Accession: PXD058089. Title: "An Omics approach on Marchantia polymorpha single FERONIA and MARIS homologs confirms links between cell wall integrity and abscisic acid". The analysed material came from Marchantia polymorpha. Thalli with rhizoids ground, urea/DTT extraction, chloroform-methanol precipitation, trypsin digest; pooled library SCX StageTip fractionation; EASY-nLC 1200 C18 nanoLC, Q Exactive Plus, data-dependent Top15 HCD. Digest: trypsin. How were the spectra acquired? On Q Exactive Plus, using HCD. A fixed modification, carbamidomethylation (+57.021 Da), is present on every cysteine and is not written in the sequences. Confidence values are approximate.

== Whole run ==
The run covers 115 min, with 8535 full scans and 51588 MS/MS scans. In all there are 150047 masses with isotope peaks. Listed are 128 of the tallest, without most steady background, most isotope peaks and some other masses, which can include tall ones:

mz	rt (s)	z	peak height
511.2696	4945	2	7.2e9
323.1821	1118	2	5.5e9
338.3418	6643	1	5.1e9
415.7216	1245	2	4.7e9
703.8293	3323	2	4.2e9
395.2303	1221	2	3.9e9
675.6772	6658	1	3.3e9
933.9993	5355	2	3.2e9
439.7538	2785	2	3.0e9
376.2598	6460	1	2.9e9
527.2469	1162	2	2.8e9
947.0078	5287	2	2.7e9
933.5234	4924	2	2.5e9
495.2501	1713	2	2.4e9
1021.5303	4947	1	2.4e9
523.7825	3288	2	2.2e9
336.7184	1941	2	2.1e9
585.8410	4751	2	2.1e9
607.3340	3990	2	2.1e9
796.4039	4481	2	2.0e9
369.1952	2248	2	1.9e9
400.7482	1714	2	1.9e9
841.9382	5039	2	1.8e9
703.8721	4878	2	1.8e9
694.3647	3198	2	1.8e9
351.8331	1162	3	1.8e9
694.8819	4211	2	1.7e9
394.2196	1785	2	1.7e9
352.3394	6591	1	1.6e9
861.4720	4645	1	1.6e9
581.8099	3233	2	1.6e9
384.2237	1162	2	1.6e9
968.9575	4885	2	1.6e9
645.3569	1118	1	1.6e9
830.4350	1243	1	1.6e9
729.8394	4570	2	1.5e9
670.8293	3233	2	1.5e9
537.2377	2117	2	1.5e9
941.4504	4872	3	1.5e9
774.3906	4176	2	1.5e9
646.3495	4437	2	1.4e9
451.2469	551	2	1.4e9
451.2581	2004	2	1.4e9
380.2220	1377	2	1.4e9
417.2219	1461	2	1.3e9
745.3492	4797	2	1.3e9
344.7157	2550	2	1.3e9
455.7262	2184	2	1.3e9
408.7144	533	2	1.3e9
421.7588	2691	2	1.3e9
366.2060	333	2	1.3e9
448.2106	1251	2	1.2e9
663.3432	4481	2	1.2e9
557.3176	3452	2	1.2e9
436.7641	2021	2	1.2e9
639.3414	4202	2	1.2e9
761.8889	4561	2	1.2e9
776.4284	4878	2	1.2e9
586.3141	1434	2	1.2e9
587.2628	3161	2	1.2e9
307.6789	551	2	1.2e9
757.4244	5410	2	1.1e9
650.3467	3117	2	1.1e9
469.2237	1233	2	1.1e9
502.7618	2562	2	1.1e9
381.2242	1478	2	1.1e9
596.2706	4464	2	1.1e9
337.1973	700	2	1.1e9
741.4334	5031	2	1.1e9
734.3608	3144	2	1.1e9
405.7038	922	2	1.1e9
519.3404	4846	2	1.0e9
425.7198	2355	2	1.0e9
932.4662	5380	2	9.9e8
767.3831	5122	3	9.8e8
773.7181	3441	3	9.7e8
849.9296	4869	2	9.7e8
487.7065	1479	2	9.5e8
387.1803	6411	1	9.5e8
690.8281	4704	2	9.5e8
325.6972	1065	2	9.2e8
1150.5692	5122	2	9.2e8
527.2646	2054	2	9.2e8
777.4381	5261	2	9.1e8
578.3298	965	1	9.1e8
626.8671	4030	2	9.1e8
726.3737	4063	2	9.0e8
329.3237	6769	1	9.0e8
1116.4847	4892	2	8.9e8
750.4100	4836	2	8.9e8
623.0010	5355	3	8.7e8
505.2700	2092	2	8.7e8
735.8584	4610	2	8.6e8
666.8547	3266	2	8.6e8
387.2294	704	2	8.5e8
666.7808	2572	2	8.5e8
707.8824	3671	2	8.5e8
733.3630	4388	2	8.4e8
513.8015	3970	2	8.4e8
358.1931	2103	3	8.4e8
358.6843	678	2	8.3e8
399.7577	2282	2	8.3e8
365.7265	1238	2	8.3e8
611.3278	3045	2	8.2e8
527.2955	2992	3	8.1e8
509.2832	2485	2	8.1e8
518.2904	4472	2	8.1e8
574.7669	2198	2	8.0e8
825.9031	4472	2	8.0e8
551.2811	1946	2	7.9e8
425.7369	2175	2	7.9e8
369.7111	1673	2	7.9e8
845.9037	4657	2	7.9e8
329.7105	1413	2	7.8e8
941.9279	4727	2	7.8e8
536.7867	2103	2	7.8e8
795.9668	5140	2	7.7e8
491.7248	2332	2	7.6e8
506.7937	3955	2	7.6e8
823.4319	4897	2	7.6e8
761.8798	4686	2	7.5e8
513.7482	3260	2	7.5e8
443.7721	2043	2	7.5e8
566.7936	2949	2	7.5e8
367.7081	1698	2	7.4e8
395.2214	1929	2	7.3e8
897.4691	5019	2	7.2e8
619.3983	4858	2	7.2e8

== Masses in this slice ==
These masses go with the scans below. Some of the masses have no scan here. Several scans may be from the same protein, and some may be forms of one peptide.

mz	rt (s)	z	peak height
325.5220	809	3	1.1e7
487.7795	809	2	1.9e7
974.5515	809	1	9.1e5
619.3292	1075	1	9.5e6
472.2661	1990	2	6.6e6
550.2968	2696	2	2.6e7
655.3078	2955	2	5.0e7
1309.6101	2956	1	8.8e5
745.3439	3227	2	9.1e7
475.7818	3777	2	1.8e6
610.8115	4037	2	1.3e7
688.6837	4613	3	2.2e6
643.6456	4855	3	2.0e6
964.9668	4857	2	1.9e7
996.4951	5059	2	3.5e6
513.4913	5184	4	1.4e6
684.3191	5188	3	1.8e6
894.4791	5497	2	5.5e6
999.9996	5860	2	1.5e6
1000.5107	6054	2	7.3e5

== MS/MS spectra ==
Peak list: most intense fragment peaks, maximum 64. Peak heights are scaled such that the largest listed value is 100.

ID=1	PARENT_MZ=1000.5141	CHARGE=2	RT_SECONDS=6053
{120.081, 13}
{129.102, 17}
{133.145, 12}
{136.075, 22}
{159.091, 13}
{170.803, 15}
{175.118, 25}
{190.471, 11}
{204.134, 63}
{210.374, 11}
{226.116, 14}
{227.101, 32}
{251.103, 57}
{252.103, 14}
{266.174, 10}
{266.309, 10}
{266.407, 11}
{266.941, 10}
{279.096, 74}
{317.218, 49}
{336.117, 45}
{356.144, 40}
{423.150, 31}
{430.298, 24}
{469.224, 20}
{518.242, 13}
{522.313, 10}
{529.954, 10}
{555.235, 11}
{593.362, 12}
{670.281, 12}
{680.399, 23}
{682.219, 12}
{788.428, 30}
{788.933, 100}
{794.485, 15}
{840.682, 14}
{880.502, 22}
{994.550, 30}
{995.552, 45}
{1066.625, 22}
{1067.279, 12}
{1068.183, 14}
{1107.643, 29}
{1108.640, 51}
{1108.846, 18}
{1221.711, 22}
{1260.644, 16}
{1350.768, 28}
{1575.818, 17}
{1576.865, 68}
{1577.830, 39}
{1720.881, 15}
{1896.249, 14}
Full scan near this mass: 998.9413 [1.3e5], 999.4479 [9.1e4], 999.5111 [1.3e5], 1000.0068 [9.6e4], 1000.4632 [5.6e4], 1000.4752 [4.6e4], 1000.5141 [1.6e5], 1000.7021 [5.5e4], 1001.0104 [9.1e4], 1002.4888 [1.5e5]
Best candidate: DYGSPEELLNSLSYLLGK as its M+2 isotope (prob. 0.98)
Source protein: 23 kDa subunit of oxygen evolving system of photosystem II (AXG93_3817s1310, A0A176W0G6)
Fragment assignments: [(129.102, "y1-H2O"), (136.075, "imm(Y)"), (204.134, "y2"), (251.103, "a2"), (279.096, "b2"), (317.218, "y3"), (336.117, "b3"), (356.144, "PEE internal"), (423.150, "b4"), (430.298, "y4"), (469.224, "PEEL internal"), (593.362, "y5"), (680.399, "y6"), (788.428, "y14++"), (788.933, "y14++ M+1"), (880.502, "y8"), (994.550, "y9"), (995.552, "y9 M+1"), (1107.643, "y10"), (1108.640, "y10 M+1")]

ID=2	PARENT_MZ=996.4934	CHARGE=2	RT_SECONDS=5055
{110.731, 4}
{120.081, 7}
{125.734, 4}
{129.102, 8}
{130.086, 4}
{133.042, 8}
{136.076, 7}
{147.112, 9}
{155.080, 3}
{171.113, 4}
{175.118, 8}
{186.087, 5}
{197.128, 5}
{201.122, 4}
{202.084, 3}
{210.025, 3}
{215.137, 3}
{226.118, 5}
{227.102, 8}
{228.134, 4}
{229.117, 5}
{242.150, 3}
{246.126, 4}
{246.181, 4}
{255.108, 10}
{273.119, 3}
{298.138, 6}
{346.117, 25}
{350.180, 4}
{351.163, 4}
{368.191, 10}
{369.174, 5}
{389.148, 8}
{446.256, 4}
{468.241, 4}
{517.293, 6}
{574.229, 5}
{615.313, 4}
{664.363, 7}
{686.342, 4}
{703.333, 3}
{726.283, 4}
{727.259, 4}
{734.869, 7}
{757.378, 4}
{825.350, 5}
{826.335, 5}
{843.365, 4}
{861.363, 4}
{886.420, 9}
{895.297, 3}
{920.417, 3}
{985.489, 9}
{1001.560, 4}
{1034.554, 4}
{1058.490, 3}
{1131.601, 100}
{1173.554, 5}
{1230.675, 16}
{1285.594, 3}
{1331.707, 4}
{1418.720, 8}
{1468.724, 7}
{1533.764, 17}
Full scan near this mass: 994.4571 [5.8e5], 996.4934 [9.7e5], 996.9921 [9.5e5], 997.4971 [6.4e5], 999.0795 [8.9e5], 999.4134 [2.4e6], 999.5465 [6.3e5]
Best candidate: ANCIDSTVPAEAVFAAEVK (prob. 0.99)
Source protein: rRNA 2'-O-methyltransferase fibrillarin (AXG93_3256s1430, A0A176VMA2)
Fragment assignments: [(120.081, "imm(F)"), (129.102, "y1-H2O"), (130.086, "y1-NH3"), (133.042, "imm(C(cam))"), (147.112, "y1"), (171.113, "AV internal"), (186.087, "b2"), (197.128, "VP internal"), (201.122, "TV internal"), (229.117, "ID internal"), (246.181, "y2"), (298.138, "PAE internal"), (346.117, "b3"), (369.174, "PAEA internal"), (389.148, "CID internal"), (446.256, "y4"), (468.241, "PAEAV internal"), (517.293, "y5"), (574.229, "b5"), (615.313, "PAEAVF internal"), (664.363, "y6"), (843.365, "b8-H2O"), (861.363, "b8"), (1034.554, "y10"), (1131.601, "y11"), (1230.675, "y12"), (1331.707, "y13"), (1533.764, "y15")]

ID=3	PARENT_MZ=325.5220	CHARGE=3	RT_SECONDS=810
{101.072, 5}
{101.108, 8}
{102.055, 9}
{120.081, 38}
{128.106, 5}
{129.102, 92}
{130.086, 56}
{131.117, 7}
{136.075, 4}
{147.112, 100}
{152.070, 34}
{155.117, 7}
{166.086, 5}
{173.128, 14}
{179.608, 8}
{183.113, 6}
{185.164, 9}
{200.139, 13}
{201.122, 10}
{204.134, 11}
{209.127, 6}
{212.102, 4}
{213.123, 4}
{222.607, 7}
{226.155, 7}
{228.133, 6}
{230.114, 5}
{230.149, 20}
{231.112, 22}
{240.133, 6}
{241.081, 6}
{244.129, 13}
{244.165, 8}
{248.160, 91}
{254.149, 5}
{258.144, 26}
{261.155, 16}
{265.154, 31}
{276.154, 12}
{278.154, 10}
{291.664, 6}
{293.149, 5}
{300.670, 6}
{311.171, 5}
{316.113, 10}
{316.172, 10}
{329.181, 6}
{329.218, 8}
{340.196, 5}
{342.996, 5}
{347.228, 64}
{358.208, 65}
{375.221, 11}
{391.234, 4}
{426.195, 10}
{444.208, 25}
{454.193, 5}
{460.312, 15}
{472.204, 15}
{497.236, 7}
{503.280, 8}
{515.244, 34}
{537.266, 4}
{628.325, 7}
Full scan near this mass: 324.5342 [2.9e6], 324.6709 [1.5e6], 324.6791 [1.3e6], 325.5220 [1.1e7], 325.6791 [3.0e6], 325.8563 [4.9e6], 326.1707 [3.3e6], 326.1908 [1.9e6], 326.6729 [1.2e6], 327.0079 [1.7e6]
Best candidate: AKEDALVTK (prob. 0.99)
Source protein: rRNA 2'-O-methyltransferase fibrillarin (AXG93_3256s1430, A0A176VMA2)
Fragment assignments: [(101.108, "imm(K)"), (102.055, "imm(E)"), (129.102, "y1-H2O"), (130.086, "y1-NH3"), (147.112, "y1"), (173.128, "VT-CO internal"), (183.113, "b2-NH3"), (200.139, "b2"), (201.122, "VT internal"), (222.607, "b4++"), (230.149, "y2-H2O"), (240.133, "KE-H2O internal"), (248.160, "y2"), (258.144, "KE internal"), (311.171, "b3-H2O"), (316.113, "EDA internal"), (329.181, "b3"), (329.218, "y3-H2O"), (347.228, "y3"), (426.195, "b4-H2O"), (444.208, "b4"), (460.312, "y4"), (497.236, "b5-H2O"), (515.244, "b5"), (628.325, "b6")]

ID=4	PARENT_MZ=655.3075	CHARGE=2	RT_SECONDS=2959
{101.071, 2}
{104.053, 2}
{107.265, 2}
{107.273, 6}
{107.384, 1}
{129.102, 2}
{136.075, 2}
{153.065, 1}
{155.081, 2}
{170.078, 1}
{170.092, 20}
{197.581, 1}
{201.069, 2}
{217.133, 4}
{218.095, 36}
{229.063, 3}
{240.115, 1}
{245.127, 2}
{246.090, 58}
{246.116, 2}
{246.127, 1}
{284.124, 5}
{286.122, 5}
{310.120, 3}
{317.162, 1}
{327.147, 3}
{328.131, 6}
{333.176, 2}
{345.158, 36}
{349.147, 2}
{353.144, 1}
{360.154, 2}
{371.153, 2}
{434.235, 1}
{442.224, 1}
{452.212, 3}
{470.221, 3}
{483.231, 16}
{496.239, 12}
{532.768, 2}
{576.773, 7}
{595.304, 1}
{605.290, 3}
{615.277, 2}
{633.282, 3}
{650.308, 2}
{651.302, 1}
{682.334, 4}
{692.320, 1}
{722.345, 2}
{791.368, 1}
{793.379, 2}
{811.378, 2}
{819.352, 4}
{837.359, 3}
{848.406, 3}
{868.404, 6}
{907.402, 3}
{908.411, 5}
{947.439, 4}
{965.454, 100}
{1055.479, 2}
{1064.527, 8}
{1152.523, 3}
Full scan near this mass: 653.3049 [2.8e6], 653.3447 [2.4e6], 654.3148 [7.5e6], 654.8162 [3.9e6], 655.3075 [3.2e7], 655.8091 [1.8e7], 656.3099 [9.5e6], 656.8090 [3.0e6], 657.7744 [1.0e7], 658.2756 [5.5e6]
Best candidate: NMVPGESVYGEK (prob. 0.99)
Source protein: rRNA 2'-O-methyltransferase fibrillarin (AXG93_3256s1430, A0A176VMA2)
Fragment assignments: [(104.053, "imm(M)"), (129.102, "y1-H2O"), (136.075, "imm(Y)"), (155.081, "PG internal"), (218.095, "a2"), (229.063, "b2-NH3"), (246.090, "b2"), (284.124, "PGE internal"), (317.162, "a3"), (327.147, "b3-H2O"), (328.131, "b3-NH3"), (333.176, "y3"), (345.158, "b3"), (371.153, "PGES internal"), (470.221, "PGESV internal"), (483.231, "y9++"), (496.239, "y4"), (532.768, "y10++"), (595.304, "y5"), (633.282, "PGESVY internal"), (682.334, "y6"), (811.378, "y7"), (868.404, "y8"), (947.439, "y9-H2O"), (965.454, "y9"), (1064.527, "y10")]

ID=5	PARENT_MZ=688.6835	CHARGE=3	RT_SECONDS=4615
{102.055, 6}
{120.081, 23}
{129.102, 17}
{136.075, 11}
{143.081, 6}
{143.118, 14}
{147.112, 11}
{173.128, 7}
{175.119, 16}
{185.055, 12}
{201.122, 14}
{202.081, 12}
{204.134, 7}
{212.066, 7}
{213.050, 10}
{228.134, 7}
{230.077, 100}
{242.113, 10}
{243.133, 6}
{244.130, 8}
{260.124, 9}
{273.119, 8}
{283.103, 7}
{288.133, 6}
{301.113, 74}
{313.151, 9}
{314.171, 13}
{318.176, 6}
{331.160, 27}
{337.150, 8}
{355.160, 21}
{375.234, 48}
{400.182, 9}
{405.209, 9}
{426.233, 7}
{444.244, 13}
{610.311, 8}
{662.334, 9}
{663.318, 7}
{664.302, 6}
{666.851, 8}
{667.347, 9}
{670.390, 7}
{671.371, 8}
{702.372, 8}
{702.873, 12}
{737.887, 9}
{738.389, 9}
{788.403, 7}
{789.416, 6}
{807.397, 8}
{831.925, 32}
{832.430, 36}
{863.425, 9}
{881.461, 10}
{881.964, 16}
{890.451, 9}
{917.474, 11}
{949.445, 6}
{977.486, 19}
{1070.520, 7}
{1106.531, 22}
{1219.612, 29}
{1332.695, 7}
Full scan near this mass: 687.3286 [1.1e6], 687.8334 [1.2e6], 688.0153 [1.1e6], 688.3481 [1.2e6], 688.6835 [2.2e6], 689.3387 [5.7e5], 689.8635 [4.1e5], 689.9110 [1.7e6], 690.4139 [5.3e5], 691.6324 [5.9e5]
Best candidate: DNAVSTAAILESEVKESNGK as its M+2 isotope (prob. 0.99)
Source protein: 23 kDa subunit of oxygen evolving system of photosystem II (AXG93_3817s1310, A0A176W0G6)
Fragment assignments: [(102.055, "imm(E)"), (129.102, "y1-H2O"), (143.081, "AA internal"), (147.112, "y1"), (202.081, "a2"), (204.134, "y2"), (212.066, "b2-H2O"), (213.050, "b2-NH3"), (230.077, "b2"), (242.113, "STA-H2O internal"), (243.133, "LE internal"), (244.130, "TAA internal"), (260.124, "STA internal"), (273.119, "a3"), (283.103, "b3-H2O"), (301.113, "b3"), (318.176, "y3"), (331.160, "STAA internal"), (400.182, "b4"), (405.209, "y4"), (444.244, "SEVK internal"), (610.311, "y11++"), (666.851, "y12++"), (667.347, "y12++ M+1"), (702.372, "y13++"), (702.873, "y13++ M+1"), (737.887, "y14++"), (738.389, "y14++ M+1"), (788.403, "y15++"), (831.925, "y16++"), (832.430, "y16++ M+1"), (881.461, "y17++"), (881.964, "y17++ M+1"), (890.451, "y8"), (977.486, "y9"), (1106.531, "y10"), (1219.612, "y11"), (1332.695, "y12")]

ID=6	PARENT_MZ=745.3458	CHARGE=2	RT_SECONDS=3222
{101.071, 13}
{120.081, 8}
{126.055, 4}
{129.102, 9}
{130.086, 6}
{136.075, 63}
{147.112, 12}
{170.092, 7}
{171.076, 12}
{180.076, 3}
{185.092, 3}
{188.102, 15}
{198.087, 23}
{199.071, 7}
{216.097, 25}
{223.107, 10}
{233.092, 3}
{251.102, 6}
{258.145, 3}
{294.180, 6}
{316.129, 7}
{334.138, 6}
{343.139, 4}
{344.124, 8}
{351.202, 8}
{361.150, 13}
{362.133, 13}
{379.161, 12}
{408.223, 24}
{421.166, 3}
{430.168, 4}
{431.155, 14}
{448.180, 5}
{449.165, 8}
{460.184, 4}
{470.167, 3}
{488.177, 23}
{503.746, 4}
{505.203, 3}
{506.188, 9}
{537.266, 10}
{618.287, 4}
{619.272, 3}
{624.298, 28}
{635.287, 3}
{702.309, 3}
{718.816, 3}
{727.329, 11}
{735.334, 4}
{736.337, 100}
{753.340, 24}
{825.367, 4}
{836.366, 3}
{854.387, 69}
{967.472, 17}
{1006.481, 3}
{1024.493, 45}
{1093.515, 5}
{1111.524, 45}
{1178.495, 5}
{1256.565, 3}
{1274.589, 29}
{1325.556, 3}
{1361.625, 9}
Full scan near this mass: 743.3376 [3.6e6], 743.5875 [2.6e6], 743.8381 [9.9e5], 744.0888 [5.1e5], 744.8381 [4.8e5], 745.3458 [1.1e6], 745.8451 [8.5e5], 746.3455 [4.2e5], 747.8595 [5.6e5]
Best candidate: QSYSGLTESEGGFK (prob. 0.99)
Source protein: 23 kDa subunit of oxygen evolving system of photosystem II (AXG93_3817s1310, A0A176W0G6)
Fragment assignments: [(101.071, "a1"), (120.081, "imm(F)"), (129.102, "y1-H2O"), (130.086, "y1-NH3"), (136.075, "imm(Y)"), (147.112, "y1"), (188.102, "a2"), (198.087, "b2-H2O"), (199.071, "b2-NH3"), (216.097, "b2"), (223.107, "SY-CO internal"), (233.092, "SY-H2O internal"), (251.102, "SY internal"), (258.145, "SGL internal"), (294.180, "y2"), (351.202, "y3"), (361.150, "b3-H2O"), (362.133, "b3-NH3"), (379.161, "b3"), (408.223, "y4"), (448.180, "b4-H2O"), (449.165, "b4-NH3"), (503.746, "y10-H2O++"), (505.203, "b5-H2O"), (506.188, "b5-NH3"), (537.266, "y5"), (618.287, "b6-H2O"), (619.272, "b6-NH3"), (624.298, "y6"), (735.334, "y7-H2O"), (736.337, "precursor-H2O++"), (753.340, "y7"), (854.387, "y8"), (967.472, "y9"), (1006.481, "y10-H2O"), (1024.493, "y10"), (1093.515, "y11-H2O"), (1111.524, "y11"), (1178.495, "b12-H2O"), (1256.565, "y12-H2O"), (1274.589, "y12"), (1325.556, "b13-H2O"), (1361.625, "y13")]

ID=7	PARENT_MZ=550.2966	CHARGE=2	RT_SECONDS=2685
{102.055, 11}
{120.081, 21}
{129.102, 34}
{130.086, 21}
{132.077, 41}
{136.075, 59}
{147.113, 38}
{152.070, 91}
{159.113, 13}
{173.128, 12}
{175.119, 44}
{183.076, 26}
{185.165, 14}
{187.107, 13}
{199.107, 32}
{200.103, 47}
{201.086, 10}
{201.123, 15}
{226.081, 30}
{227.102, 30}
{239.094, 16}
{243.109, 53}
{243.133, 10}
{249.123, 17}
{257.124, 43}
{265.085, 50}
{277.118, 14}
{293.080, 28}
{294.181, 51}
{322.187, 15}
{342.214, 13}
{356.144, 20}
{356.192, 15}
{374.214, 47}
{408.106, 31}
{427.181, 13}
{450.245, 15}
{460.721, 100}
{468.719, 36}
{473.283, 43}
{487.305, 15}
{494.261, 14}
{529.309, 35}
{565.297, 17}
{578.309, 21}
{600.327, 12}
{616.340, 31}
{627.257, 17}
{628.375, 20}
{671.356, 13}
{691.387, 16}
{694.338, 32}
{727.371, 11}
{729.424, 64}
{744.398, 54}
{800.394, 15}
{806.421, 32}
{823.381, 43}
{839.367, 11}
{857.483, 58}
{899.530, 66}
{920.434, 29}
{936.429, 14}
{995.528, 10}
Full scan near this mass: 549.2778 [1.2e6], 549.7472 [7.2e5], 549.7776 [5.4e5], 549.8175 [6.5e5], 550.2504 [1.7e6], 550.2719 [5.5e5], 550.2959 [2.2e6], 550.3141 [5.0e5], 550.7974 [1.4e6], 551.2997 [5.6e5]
Best candidate: NQLQELAQR (prob. 0.99)
Source protein: DRBM domain-containing protein (AXG93_3103s1030, A0A176WJF4)
Fragment assignments: [(102.055, "imm(E)"), (175.119, "y1"), (226.081, "b2-NH3"), (243.109, "b2"), (356.192, "b3"), (374.214, "y3"), (616.340, "y5"), (727.371, "y6-NH3"), (744.398, "y6"), (857.483, "y7")]

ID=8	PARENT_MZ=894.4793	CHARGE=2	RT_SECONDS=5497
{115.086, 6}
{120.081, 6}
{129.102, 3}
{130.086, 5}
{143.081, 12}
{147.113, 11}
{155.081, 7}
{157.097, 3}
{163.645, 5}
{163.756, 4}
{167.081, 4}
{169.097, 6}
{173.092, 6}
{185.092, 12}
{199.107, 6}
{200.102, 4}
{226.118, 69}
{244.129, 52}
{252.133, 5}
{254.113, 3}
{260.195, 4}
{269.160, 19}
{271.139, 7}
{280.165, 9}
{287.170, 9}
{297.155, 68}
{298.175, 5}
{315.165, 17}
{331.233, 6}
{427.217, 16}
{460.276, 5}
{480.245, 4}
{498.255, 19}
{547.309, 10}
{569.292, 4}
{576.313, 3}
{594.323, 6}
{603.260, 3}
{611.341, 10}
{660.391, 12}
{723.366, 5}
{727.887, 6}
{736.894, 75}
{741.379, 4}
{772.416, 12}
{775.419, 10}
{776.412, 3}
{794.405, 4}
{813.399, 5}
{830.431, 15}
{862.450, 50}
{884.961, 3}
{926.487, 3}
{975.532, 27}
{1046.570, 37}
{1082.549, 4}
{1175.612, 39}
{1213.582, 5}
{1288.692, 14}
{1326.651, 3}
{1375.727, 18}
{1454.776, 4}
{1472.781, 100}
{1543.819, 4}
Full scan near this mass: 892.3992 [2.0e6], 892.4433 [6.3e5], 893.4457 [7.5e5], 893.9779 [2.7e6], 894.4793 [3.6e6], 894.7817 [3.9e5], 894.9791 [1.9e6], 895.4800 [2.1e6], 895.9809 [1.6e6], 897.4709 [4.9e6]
Best candidate: AATAPSLEAISDLSEALK as its M+1 isotope (prob. 0.99)
Source protein: Uncharacterized protein (Mp_1g14860, A0AAF6AQ96)
Fragment assignments: [(115.086, "a2"), (129.102, "y1-H2O"), (130.086, "y1-NH3"), (143.081, "b2"), (147.113, "y1"), (155.081, "AT-H2O internal"), (157.097, "PS-CO internal"), (167.081, "PS-H2O internal"), (169.097, "AP internal"), (173.092, "AT internal"), (185.092, "PS internal"), (226.118, "b3-H2O"), (244.129, "b3"), (260.195, "y2"), (280.165, "PSL-H2O internal"), (287.170, "a4"), (297.155, "b4-H2O"), (298.175, "PSL internal"), (315.165, "b4"), (331.233, "y3"), (427.217, "PSLE internal"), (460.276, "y4"), (498.255, "PSLEA internal"), (547.309, "y5"), (594.323, "b7-H2O"), (611.341, "PSLEAI internal"), (660.391, "y6"), (723.366, "b8-H2O"), (727.887, "y14-H2O++"), (736.894, "y14++"), (741.379, "b8"), (772.416, "y15++"), (775.419, "y7"), (794.405, "b9-H2O"), (862.450, "y8"), (884.961, "precursor-H2O++"), (975.532, "y9"), (1046.570, "y10"), (1175.612, "y11"), (1288.692, "y12"), (1375.727, "y13"), (1454.776, "y14-H2O"), (1472.781, "y14"), (1543.819, "y15")]

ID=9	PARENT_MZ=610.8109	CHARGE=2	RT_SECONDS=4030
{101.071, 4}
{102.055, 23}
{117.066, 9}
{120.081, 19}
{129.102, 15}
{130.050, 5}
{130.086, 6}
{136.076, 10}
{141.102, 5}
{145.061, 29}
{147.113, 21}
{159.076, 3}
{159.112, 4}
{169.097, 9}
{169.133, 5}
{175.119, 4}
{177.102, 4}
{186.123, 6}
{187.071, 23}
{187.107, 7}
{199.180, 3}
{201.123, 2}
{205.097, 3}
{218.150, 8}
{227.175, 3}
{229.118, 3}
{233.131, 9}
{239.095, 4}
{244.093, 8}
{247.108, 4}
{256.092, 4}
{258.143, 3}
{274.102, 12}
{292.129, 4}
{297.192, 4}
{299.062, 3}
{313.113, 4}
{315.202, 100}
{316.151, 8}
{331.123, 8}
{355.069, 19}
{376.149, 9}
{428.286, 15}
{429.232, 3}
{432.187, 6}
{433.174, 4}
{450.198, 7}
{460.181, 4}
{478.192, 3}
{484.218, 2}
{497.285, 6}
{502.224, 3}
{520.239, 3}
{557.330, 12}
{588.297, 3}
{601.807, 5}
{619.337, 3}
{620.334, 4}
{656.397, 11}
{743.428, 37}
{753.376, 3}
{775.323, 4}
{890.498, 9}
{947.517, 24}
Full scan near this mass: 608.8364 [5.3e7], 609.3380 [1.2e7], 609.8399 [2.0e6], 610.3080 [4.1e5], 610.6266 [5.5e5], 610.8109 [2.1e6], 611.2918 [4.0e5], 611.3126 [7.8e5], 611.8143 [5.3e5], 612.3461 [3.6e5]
Best candidate: SGEGFSVEIPAK (prob. 0.99)
Source protein: 23 kDa subunit of oxygen evolving system of photosystem II (AXG93_3817s1310, A0A176W0G6)
Fragment assignments: [(102.055, "imm(E)"), (117.066, "a2"), (120.081, "imm(F)"), (129.102, "y1-H2O"), (130.086, "y1-NH3"), (141.102, "PA-CO internal"), (145.061, "b2"), (147.113, "y1"), (159.076, "GE-CO internal"), (159.112, "SV-CO internal"), (169.097, "PA internal"), (177.102, "GF-CO internal"), (187.071, "GE internal"), (187.107, "SV internal"), (201.123, "y2-NH3"), (205.097, "GF internal"), (218.150, "y2"), (229.118, "VE internal"), (244.093, "GEG internal"), (256.092, "b3-H2O"), (274.102, "b3"), (292.129, "GFS internal"), (297.192, "y3-H2O"), (313.113, "b4-H2O"), (315.202, "y3"), (316.151, "SVE internal"), (331.123, "b4"), (428.286, "y4"), (429.232, "SVEI internal"), (450.198, "a5"), (460.181, "b5-H2O"), (478.192, "b5"), (557.330, "y5"), (601.807, "precursor-H2O++"), (656.397, "y6"), (743.428, "y7"), (775.323, "b8-H2O"), (890.498, "y8"), (947.517, "y9")]

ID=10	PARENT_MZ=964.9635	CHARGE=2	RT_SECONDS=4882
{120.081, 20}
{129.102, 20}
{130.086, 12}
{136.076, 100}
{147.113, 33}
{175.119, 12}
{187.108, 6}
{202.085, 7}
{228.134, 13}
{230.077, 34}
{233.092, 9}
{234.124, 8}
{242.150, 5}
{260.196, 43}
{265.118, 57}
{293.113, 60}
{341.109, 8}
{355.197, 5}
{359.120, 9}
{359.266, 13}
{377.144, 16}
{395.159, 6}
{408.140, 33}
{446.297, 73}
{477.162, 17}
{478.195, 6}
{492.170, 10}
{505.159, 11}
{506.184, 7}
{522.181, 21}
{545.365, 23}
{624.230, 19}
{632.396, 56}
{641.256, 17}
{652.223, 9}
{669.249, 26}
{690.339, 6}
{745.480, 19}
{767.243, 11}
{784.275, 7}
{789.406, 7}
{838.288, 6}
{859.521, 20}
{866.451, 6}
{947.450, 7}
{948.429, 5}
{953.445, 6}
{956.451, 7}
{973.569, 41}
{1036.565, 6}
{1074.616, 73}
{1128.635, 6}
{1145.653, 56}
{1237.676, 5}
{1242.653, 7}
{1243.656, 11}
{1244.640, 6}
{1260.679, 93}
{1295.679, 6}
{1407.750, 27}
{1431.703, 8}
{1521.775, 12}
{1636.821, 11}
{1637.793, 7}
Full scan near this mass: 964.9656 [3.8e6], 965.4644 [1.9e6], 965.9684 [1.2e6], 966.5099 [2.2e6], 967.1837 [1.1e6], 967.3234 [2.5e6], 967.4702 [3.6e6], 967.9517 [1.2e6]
Best candidate: YEDNFDATNNLSVSVLK (prob. 0.99)
Source protein: 23 kDa subunit of oxygen evolving system of photosystem II (AXG93_3817s1310, A0A176W0G6)
Fragment assignments: [(120.081, "imm(F)"), (129.102, "y1-H2O"), (130.086, "y1-NH3"), (136.076, "imm(Y)"), (147.113, "y1"), (187.108, "SV internal"), (228.134, "NL internal"), (230.077, "DN internal"), (260.196, "y2"), (265.118, "a2"), (293.113, "b2"), (341.109, "EDN-H2O internal"), (359.120, "EDN internal"), (359.266, "y3"), (377.144, "DNF internal"), (408.140, "b3"), (446.297, "y4"), (492.170, "DNFD internal"), (505.159, "b4-NH3"), (506.184, "EDNF internal"), (522.181, "b4"), (545.365, "y5"), (632.396, "y6"), (641.256, "a5"), (652.223, "b5-NH3"), (669.249, "b5"), (745.480, "y7"), (767.243, "b6-NH3"), (784.275, "b6"), (838.288, "b7-NH3"), (859.521, "y8"), (956.451, "precursor-NH3++"), (973.569, "y9"), (1074.616, "y10"), (1128.635, "y11-NH3"), (1145.653, "y11"), (1242.653, "y12-H2O"), (1243.656, "y12-NH3"), (1260.679, "y12"), (1407.750, "y13"), (1521.775, "y14"), (1636.821, "y15")]

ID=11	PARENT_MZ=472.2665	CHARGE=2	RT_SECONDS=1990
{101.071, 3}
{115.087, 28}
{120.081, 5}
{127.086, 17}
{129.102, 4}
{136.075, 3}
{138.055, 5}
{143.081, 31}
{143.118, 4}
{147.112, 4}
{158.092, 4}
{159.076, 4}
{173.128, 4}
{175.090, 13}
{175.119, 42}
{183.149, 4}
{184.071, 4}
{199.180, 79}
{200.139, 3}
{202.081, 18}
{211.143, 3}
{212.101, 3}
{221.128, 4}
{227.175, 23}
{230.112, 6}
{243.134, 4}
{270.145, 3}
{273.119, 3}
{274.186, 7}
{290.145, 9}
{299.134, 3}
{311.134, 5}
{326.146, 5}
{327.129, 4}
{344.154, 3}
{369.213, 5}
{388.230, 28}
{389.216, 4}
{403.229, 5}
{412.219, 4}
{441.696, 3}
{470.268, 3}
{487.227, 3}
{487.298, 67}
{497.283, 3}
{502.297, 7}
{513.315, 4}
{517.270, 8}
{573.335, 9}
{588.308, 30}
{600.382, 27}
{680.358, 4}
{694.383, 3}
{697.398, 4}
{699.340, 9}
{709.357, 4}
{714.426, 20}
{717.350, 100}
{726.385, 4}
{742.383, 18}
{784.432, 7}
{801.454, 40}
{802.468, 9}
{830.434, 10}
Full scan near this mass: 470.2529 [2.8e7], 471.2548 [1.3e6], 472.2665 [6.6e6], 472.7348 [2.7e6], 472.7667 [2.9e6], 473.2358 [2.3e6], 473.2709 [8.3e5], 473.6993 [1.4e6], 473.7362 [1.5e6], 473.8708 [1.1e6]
Best candidate: AASNIVNVR (prob. 0.90)
Source protein: DRBM domain-containing protein (AXG93_3103s1030, A0A176WJF4)
Fragment assignments: [(115.087, "a2"), (143.081, "b2"), (158.092, "y1-NH3"), (159.076, "AS internal"), (175.119, "y1"), (184.071, "SN-H2O internal"), (202.081, "SN internal"), (212.101, "b3-H2O"), (230.112, "b3"), (273.119, "ASN internal"), (274.186, "y2"), (326.146, "b4-H2O"), (327.129, "b4-NH3"), (344.154, "b4"), (388.230, "y3"), (470.268, "y4-NH3"), (487.298, "y4"), (600.382, "y5"), (697.398, "y6-NH3"), (714.426, "y6"), (784.432, "y7-NH3"), (801.454, "y7")]

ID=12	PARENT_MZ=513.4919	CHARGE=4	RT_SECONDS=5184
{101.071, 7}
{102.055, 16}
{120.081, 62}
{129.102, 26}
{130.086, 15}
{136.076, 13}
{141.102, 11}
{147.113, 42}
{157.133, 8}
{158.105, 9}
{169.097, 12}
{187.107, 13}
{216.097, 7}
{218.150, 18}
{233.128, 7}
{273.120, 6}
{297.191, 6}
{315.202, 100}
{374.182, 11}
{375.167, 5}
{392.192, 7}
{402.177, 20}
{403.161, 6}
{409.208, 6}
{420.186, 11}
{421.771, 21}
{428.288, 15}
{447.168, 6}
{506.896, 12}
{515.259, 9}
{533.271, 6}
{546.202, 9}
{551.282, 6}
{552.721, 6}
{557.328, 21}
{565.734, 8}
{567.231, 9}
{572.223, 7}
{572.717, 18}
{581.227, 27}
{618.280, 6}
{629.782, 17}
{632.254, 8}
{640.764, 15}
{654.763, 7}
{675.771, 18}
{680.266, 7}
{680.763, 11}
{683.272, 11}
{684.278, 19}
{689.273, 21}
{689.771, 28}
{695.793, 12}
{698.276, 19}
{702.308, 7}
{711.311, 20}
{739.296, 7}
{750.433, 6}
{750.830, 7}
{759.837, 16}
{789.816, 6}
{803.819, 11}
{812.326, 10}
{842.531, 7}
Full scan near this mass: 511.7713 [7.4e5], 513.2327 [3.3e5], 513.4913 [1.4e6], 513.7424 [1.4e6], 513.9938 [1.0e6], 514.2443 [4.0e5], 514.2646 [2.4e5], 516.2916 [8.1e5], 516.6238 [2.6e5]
Against scan 9, this peptide measures about 830.33 Da heavier. The peaks in common include that scan's y1, y2, y3, y4 and y5.
Best candidate: QSGFIPYSGEGFSVEIPAK with a calcium ion in place of two protons (+37.947 Da); the site is not settled (prob. 0.90)
Source protein: 23 kDa subunit of oxygen evolving system of photosystem II (AXG93_3817s1310, A0A176W0G6)
Fragment assignments: [(101.071, "a1"), (102.055, "imm(E)"), (120.081, "imm(F)"), (129.102, "y1-H2O"), (130.086, "y1-NH3"), (136.076, "imm(Y)"), (141.102, "PA-CO internal"), (147.113, "y1"), (158.105, "y3++"), (169.097, "PA internal"), (187.107, "SV internal"), (216.097, "b2"), (218.150, "y2"), (273.120, "b3"), (297.191, "y3-H2O"), (315.202, "y3"), (392.192, "a4"), (402.177, "b4-H2O"), (403.161, "b4-NH3"), (420.186, "b4"), (428.288, "y4"), (515.259, "b5-H2O"), (533.271, "b5"), (557.328, "y5"), (629.782, "y12++"), (702.308, "y13-H2O++"), (711.311, "y13++"), (750.830, "y14-H2O++"), (759.837, "y14++")]

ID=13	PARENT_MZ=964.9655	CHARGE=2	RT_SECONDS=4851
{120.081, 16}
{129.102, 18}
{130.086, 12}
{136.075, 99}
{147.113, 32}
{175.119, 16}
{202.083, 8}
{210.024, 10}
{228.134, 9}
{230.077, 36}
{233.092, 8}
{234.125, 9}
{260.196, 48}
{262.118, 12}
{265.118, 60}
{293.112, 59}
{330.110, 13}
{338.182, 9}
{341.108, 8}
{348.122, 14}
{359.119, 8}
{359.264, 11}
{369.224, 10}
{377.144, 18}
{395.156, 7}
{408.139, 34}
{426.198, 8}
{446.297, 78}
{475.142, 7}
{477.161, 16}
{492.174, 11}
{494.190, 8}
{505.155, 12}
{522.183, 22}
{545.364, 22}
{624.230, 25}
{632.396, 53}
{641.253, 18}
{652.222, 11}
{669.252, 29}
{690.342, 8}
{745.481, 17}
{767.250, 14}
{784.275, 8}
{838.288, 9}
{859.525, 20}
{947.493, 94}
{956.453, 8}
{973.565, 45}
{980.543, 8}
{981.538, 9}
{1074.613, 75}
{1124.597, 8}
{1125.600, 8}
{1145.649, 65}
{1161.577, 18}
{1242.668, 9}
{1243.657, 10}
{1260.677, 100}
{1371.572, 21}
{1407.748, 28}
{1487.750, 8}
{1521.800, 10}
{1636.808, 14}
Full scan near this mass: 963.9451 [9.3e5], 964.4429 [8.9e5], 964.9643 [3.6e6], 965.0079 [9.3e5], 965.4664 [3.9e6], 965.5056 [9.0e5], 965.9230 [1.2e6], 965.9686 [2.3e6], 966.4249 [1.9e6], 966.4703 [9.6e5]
Same precursor as scan 10. The peaks in common include that scan's y8, y9, y10, y11, y12, y13, y14 and y15.
Best candidate: YEDNFDATNNLSVSVLK (prob. 0.99)
Source protein: 23 kDa subunit of oxygen evolving system of photosystem II (AXG93_3817s1310, A0A176W0G6)
Fragment assignments: [(120.081, "imm(F)"), (129.102, "y1-H2O"), (130.086, "y1-NH3"), (136.075, "imm(Y)"), (147.113, "y1"), (202.083, "DN-CO internal"), (228.134, "NL internal"), (230.077, "DN internal"), (234.125, "NF-CO internal"), (260.196, "y2"), (262.118, "NF internal"), (265.118, "a2"), (293.112, "b2"), (341.108, "EDN-H2O internal"), (359.119, "EDN internal"), (359.264, "y3"), (377.144, "DNF internal"), (408.139, "b3"), (446.297, "y4"), (492.174, "DNFD internal"), (494.190, "a4"), (505.155, "b4-NH3"), (522.183, "b4"), (545.364, "y5"), (632.396, "y6"), (641.253, "a5"), (652.222, "b5-NH3"), (669.252, "b5"), (745.481, "y7"), (767.250, "b6-NH3"), (784.275, "b6"), (838.288, "b7-NH3"), (859.525, "y8"), (956.453, "precursor-NH3++"), (973.565, "y9"), (1074.613, "y10"), (1145.649, "y11"), (1242.668, "y12-H2O"), (1243.657, "y12-NH3"), (1260.677, "y12"), (1407.748, "y13"), (1521.800, "y14"), (1636.808, "y15")]

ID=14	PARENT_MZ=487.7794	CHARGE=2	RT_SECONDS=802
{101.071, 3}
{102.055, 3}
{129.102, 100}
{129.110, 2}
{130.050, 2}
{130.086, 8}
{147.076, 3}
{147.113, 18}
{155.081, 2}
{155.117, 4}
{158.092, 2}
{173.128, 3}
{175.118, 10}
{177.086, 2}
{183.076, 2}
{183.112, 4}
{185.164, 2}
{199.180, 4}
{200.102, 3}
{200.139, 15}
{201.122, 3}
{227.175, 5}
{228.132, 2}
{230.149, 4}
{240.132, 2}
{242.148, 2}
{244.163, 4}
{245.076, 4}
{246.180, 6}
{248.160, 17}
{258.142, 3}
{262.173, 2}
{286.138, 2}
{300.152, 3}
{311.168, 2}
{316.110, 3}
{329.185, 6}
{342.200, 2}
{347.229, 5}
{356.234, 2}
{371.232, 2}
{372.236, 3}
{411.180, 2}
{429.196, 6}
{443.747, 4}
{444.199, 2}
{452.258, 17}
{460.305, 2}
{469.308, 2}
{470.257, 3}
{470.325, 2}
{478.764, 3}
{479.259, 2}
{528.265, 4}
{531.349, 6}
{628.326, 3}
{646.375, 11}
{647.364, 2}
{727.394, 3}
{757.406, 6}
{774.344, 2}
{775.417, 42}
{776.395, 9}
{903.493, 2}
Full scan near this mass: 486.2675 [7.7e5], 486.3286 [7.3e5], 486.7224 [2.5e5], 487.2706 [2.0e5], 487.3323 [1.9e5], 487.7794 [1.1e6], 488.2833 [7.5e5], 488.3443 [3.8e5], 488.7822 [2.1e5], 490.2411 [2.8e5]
Same neutral mass as scan 3, in a different charge state and at about the same time. Shared peaks include that scan's b2, b3, b6, y1, y2 and y3.
Best candidate: AKEDALVTK (prob. 0.99)
Source protein: rRNA 2'-O-methyltransferase fibrillarin (AXG93_3256s1430, A0A176VMA2)
Fragment assignments: [(102.055, "imm(E)"), (129.102, "y1-H2O"), (130.086, "y1-NH3"), (147.113, "y1"), (173.128, "VT-CO internal"), (183.112, "b2-NH3"), (200.139, "b2"), (201.122, "VT internal"), (230.149, "y2-H2O"), (240.132, "KE-H2O internal"), (245.076, "ED internal"), (248.160, "y2"), (258.142, "KE internal"), (311.168, "b3-H2O"), (329.185, "b3"), (347.229, "y3"), (429.196, "EDAL internal"), (443.747, "y8-NH3++"), (452.258, "y8++"), (479.259, "precursor-NH3++"), (531.349, "y5"), (628.326, "b6"), (646.375, "y6"), (727.394, "b7"), (757.406, "y7-H2O"), (775.417, "y7")]

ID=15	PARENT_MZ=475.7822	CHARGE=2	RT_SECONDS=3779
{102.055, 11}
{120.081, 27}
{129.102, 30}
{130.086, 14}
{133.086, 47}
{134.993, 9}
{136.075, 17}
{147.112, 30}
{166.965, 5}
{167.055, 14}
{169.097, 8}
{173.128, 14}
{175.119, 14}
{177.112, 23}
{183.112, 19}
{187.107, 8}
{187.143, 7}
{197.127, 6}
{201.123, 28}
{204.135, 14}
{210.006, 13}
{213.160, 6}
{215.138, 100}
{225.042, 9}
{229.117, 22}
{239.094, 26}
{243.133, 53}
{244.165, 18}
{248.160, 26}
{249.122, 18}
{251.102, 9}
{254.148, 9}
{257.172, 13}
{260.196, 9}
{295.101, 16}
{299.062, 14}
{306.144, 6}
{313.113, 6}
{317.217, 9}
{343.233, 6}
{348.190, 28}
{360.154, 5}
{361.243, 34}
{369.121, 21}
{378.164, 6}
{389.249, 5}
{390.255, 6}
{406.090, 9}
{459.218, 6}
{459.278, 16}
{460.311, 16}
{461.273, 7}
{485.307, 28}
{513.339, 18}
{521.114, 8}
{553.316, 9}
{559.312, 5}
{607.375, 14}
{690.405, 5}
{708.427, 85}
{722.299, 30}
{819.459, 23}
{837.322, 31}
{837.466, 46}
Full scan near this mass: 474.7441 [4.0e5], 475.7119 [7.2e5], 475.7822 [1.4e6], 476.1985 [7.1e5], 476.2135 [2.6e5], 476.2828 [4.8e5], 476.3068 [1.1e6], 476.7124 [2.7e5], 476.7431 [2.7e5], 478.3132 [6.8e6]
Best candidate: IETFVLTK (prob. 0.99)
Source protein: Uncharacterized protein (Mp_1g14860, A0AAF6AQ96)
Fragment assignments: [(102.055, "imm(E)"), (120.081, "imm(F)"), (129.102, "y1-H2O"), (130.086, "y1-NH3"), (147.112, "y1"), (213.160, "VL internal"), (215.138, "a2"), (243.133, "b2"), (248.160, "y2"), (249.122, "TF internal"), (343.233, "y3-H2O"), (348.190, "TFV internal"), (360.154, "ETF-H2O internal"), (361.243, "y3"), (378.164, "ETF internal"), (460.311, "y4"), (461.273, "TFVL internal"), (607.375, "y5"), (708.427, "y6"), (819.459, "y7-H2O"), (837.466, "y7")]

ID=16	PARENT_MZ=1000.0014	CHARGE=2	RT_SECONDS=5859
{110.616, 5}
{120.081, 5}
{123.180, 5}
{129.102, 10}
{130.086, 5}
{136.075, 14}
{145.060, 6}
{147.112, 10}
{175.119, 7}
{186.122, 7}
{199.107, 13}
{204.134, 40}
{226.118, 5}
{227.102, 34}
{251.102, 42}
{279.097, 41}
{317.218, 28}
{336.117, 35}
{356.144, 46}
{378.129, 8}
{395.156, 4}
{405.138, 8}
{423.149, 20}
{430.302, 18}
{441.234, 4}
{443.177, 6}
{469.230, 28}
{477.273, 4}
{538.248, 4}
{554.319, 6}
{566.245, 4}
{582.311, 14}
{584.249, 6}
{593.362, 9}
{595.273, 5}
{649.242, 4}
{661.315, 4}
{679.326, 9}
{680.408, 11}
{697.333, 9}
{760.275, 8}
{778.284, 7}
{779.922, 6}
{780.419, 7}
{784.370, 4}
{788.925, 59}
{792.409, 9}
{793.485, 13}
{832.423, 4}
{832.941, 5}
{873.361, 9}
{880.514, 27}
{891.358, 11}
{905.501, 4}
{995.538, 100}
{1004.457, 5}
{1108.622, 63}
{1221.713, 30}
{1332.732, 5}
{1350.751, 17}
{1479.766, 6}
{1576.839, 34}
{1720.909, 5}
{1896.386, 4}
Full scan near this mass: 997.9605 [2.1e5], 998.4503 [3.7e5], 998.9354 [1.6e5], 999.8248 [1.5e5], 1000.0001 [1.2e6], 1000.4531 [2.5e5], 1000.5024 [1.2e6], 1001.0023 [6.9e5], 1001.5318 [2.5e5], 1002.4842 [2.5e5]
Best candidate: DYGSPEELLN(deam)SLSYLLGK (prob. 0.99)
Source protein: 23 kDa subunit of oxygen evolving system of photosystem II (AXG93_3817s1310, A0A176W0G6)
Fragment assignments: [(129.102, "y1-H2O"), (130.086, "y1-NH3"), (136.075, "imm(Y)"), (145.060, "GS internal"), (147.112, "y1"), (186.122, "y2-H2O"), (199.107, "PE-CO internal"), (204.134, "y2"), (227.102, "PE internal"), (251.102, "a2"), (279.097, "b2"), (317.218, "y3"), (336.117, "b3"), (356.144, "PEE internal"), (395.156, "a4"), (405.138, "b4-H2O"), (423.149, "b4"), (430.302, "y4"), (443.177, "SPEE internal"), (469.230, "PEEL internal"), (582.311, "PEELL internal"), (593.362, "y5"), (649.242, "b6"), (760.275, "b7-H2O"), (778.284, "b7"), (779.922, "y14-H2O++"), (780.419, "y14-NH3++"), (788.925, "y14++"), (793.485, "y7"), (873.361, "b8-H2O"), (880.514, "y8"), (891.358, "b8"), (995.538, "y9"), (1004.457, "b9"), (1108.622, "y10"), (1221.713, "y11"), (1332.732, "y12-H2O"), (1350.751, "y12"), (1576.839, "y14"), (1720.909, "y16")]

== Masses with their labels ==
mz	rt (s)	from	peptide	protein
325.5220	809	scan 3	AKEDALVTK	rRNA 2'-O-methyltransferase fibrillarin (A0A176VMA2)
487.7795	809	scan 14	AKEDALVTK	rRNA 2'-O-methyltransferase fibrillarin (A0A176VMA2)
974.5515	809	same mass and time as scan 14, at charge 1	AKEDALVTK	rRNA 2'-O-methyltransferase fibrillarin (A0A176VMA2)
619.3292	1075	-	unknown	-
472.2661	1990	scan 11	AASNIVNVR	DRBM domain-containing protein (A0A176WJF4)
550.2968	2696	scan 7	NQLQELAQR	DRBM domain-containing protein (A0A176WJF4)
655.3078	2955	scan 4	NMVPGESVYGEK	rRNA 2'-O-methyltransferase fibrillarin (A0A176VMA2)
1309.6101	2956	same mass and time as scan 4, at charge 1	NMVPGESVYGEK	rRNA 2'-O-methyltransferase fibrillarin (A0A176VMA2)
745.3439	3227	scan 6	QSYSGLTESEGGFK	23 kDa subunit of oxygen evolving system of photosystem II (A0A176W0G6)
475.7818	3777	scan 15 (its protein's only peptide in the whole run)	IETFVLTK	Uncharacterized protein (A0AAF6AQ96) (rests on one peptide)
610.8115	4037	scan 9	SGEGFSVEIPAK	23 kDa subunit of oxygen evolving system of photosystem II (A0A176W0G6)
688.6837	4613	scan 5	DNAVSTAAILESEVKESNGK as its M+2 isotope	23 kDa subunit of oxygen evolving system of photosystem II (A0A176W0G6)
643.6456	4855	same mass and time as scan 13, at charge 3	YEDNFDATNNLSVSVLK	23 kDa subunit of oxygen evolving system of photosystem II (A0A176W0G6)
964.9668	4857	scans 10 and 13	YEDNFDATNNLSVSVLK	23 kDa subunit of oxygen evolving system of photosystem II (A0A176W0G6)
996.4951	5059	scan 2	ANCIDSTVPAEAVFAAEVK	rRNA 2'-O-methyltransferase fibrillarin (A0A176VMA2)
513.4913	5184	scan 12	QSGFIPYSGEGFSVEIPAK with a calcium ion in place of two protons (+37.947 Da); the site is not settled	23 kDa subunit of oxygen evolving system of photosystem II (A0A176W0G6)
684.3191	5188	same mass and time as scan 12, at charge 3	QSGFIPYSGEGFSVEIPAK with a calcium ion in place of two protons (+37.947 Da) (unlocalised)	23 kDa subunit of oxygen evolving system of photosystem II (A0A176W0G6)
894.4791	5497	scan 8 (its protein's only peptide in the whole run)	AATAPSLEAISDLSEALK as its M+1 isotope	Uncharacterized protein (A0AAF6AQ96) (rests on one peptide)
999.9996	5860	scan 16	DYGSPEELLN(deam)SLSYLLGK	23 kDa subunit of oxygen evolving system of photosystem II (A0A176W0G6)
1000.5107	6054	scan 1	DYGSPEELLNSLSYLLGK as its M+2 isotope	23 kDa subunit of oxygen evolving system of photosystem II (A0A176W0G6)

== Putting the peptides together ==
- Scans 1, 5, 6, 9, 10, 12, 13 and 16: 6 peptides of 23 kDa subunit of oxygen evolving system of photosystem II (AXG93_3817s1310, A0A176W0G6). These scans cover residues 101-119, 135-151 and 159-210 of its 272 residues.
- Scans 2, 3, 4 and 14: 3 peptides of rRNA 2'-O-methyltransferase fibrillarin (AXG93_3256s1430, A0A176VMA2). These scans cover residues 86-106 and 255-273 of its 312 residues.
- Scans 7 and 11: 2 peptides of DRBM domain-containing protein (AXG93_3103s1030, A0A176WJF4). These scans cover residues 19-27 and 332-340 of its 490 residues.
- Scans 8 and 15: 2 peptides of Uncharacterized protein (Mp_1g14860, A0AAF6AQ96). These scans cover residues 267-284 and 559-566 of its 966 residues.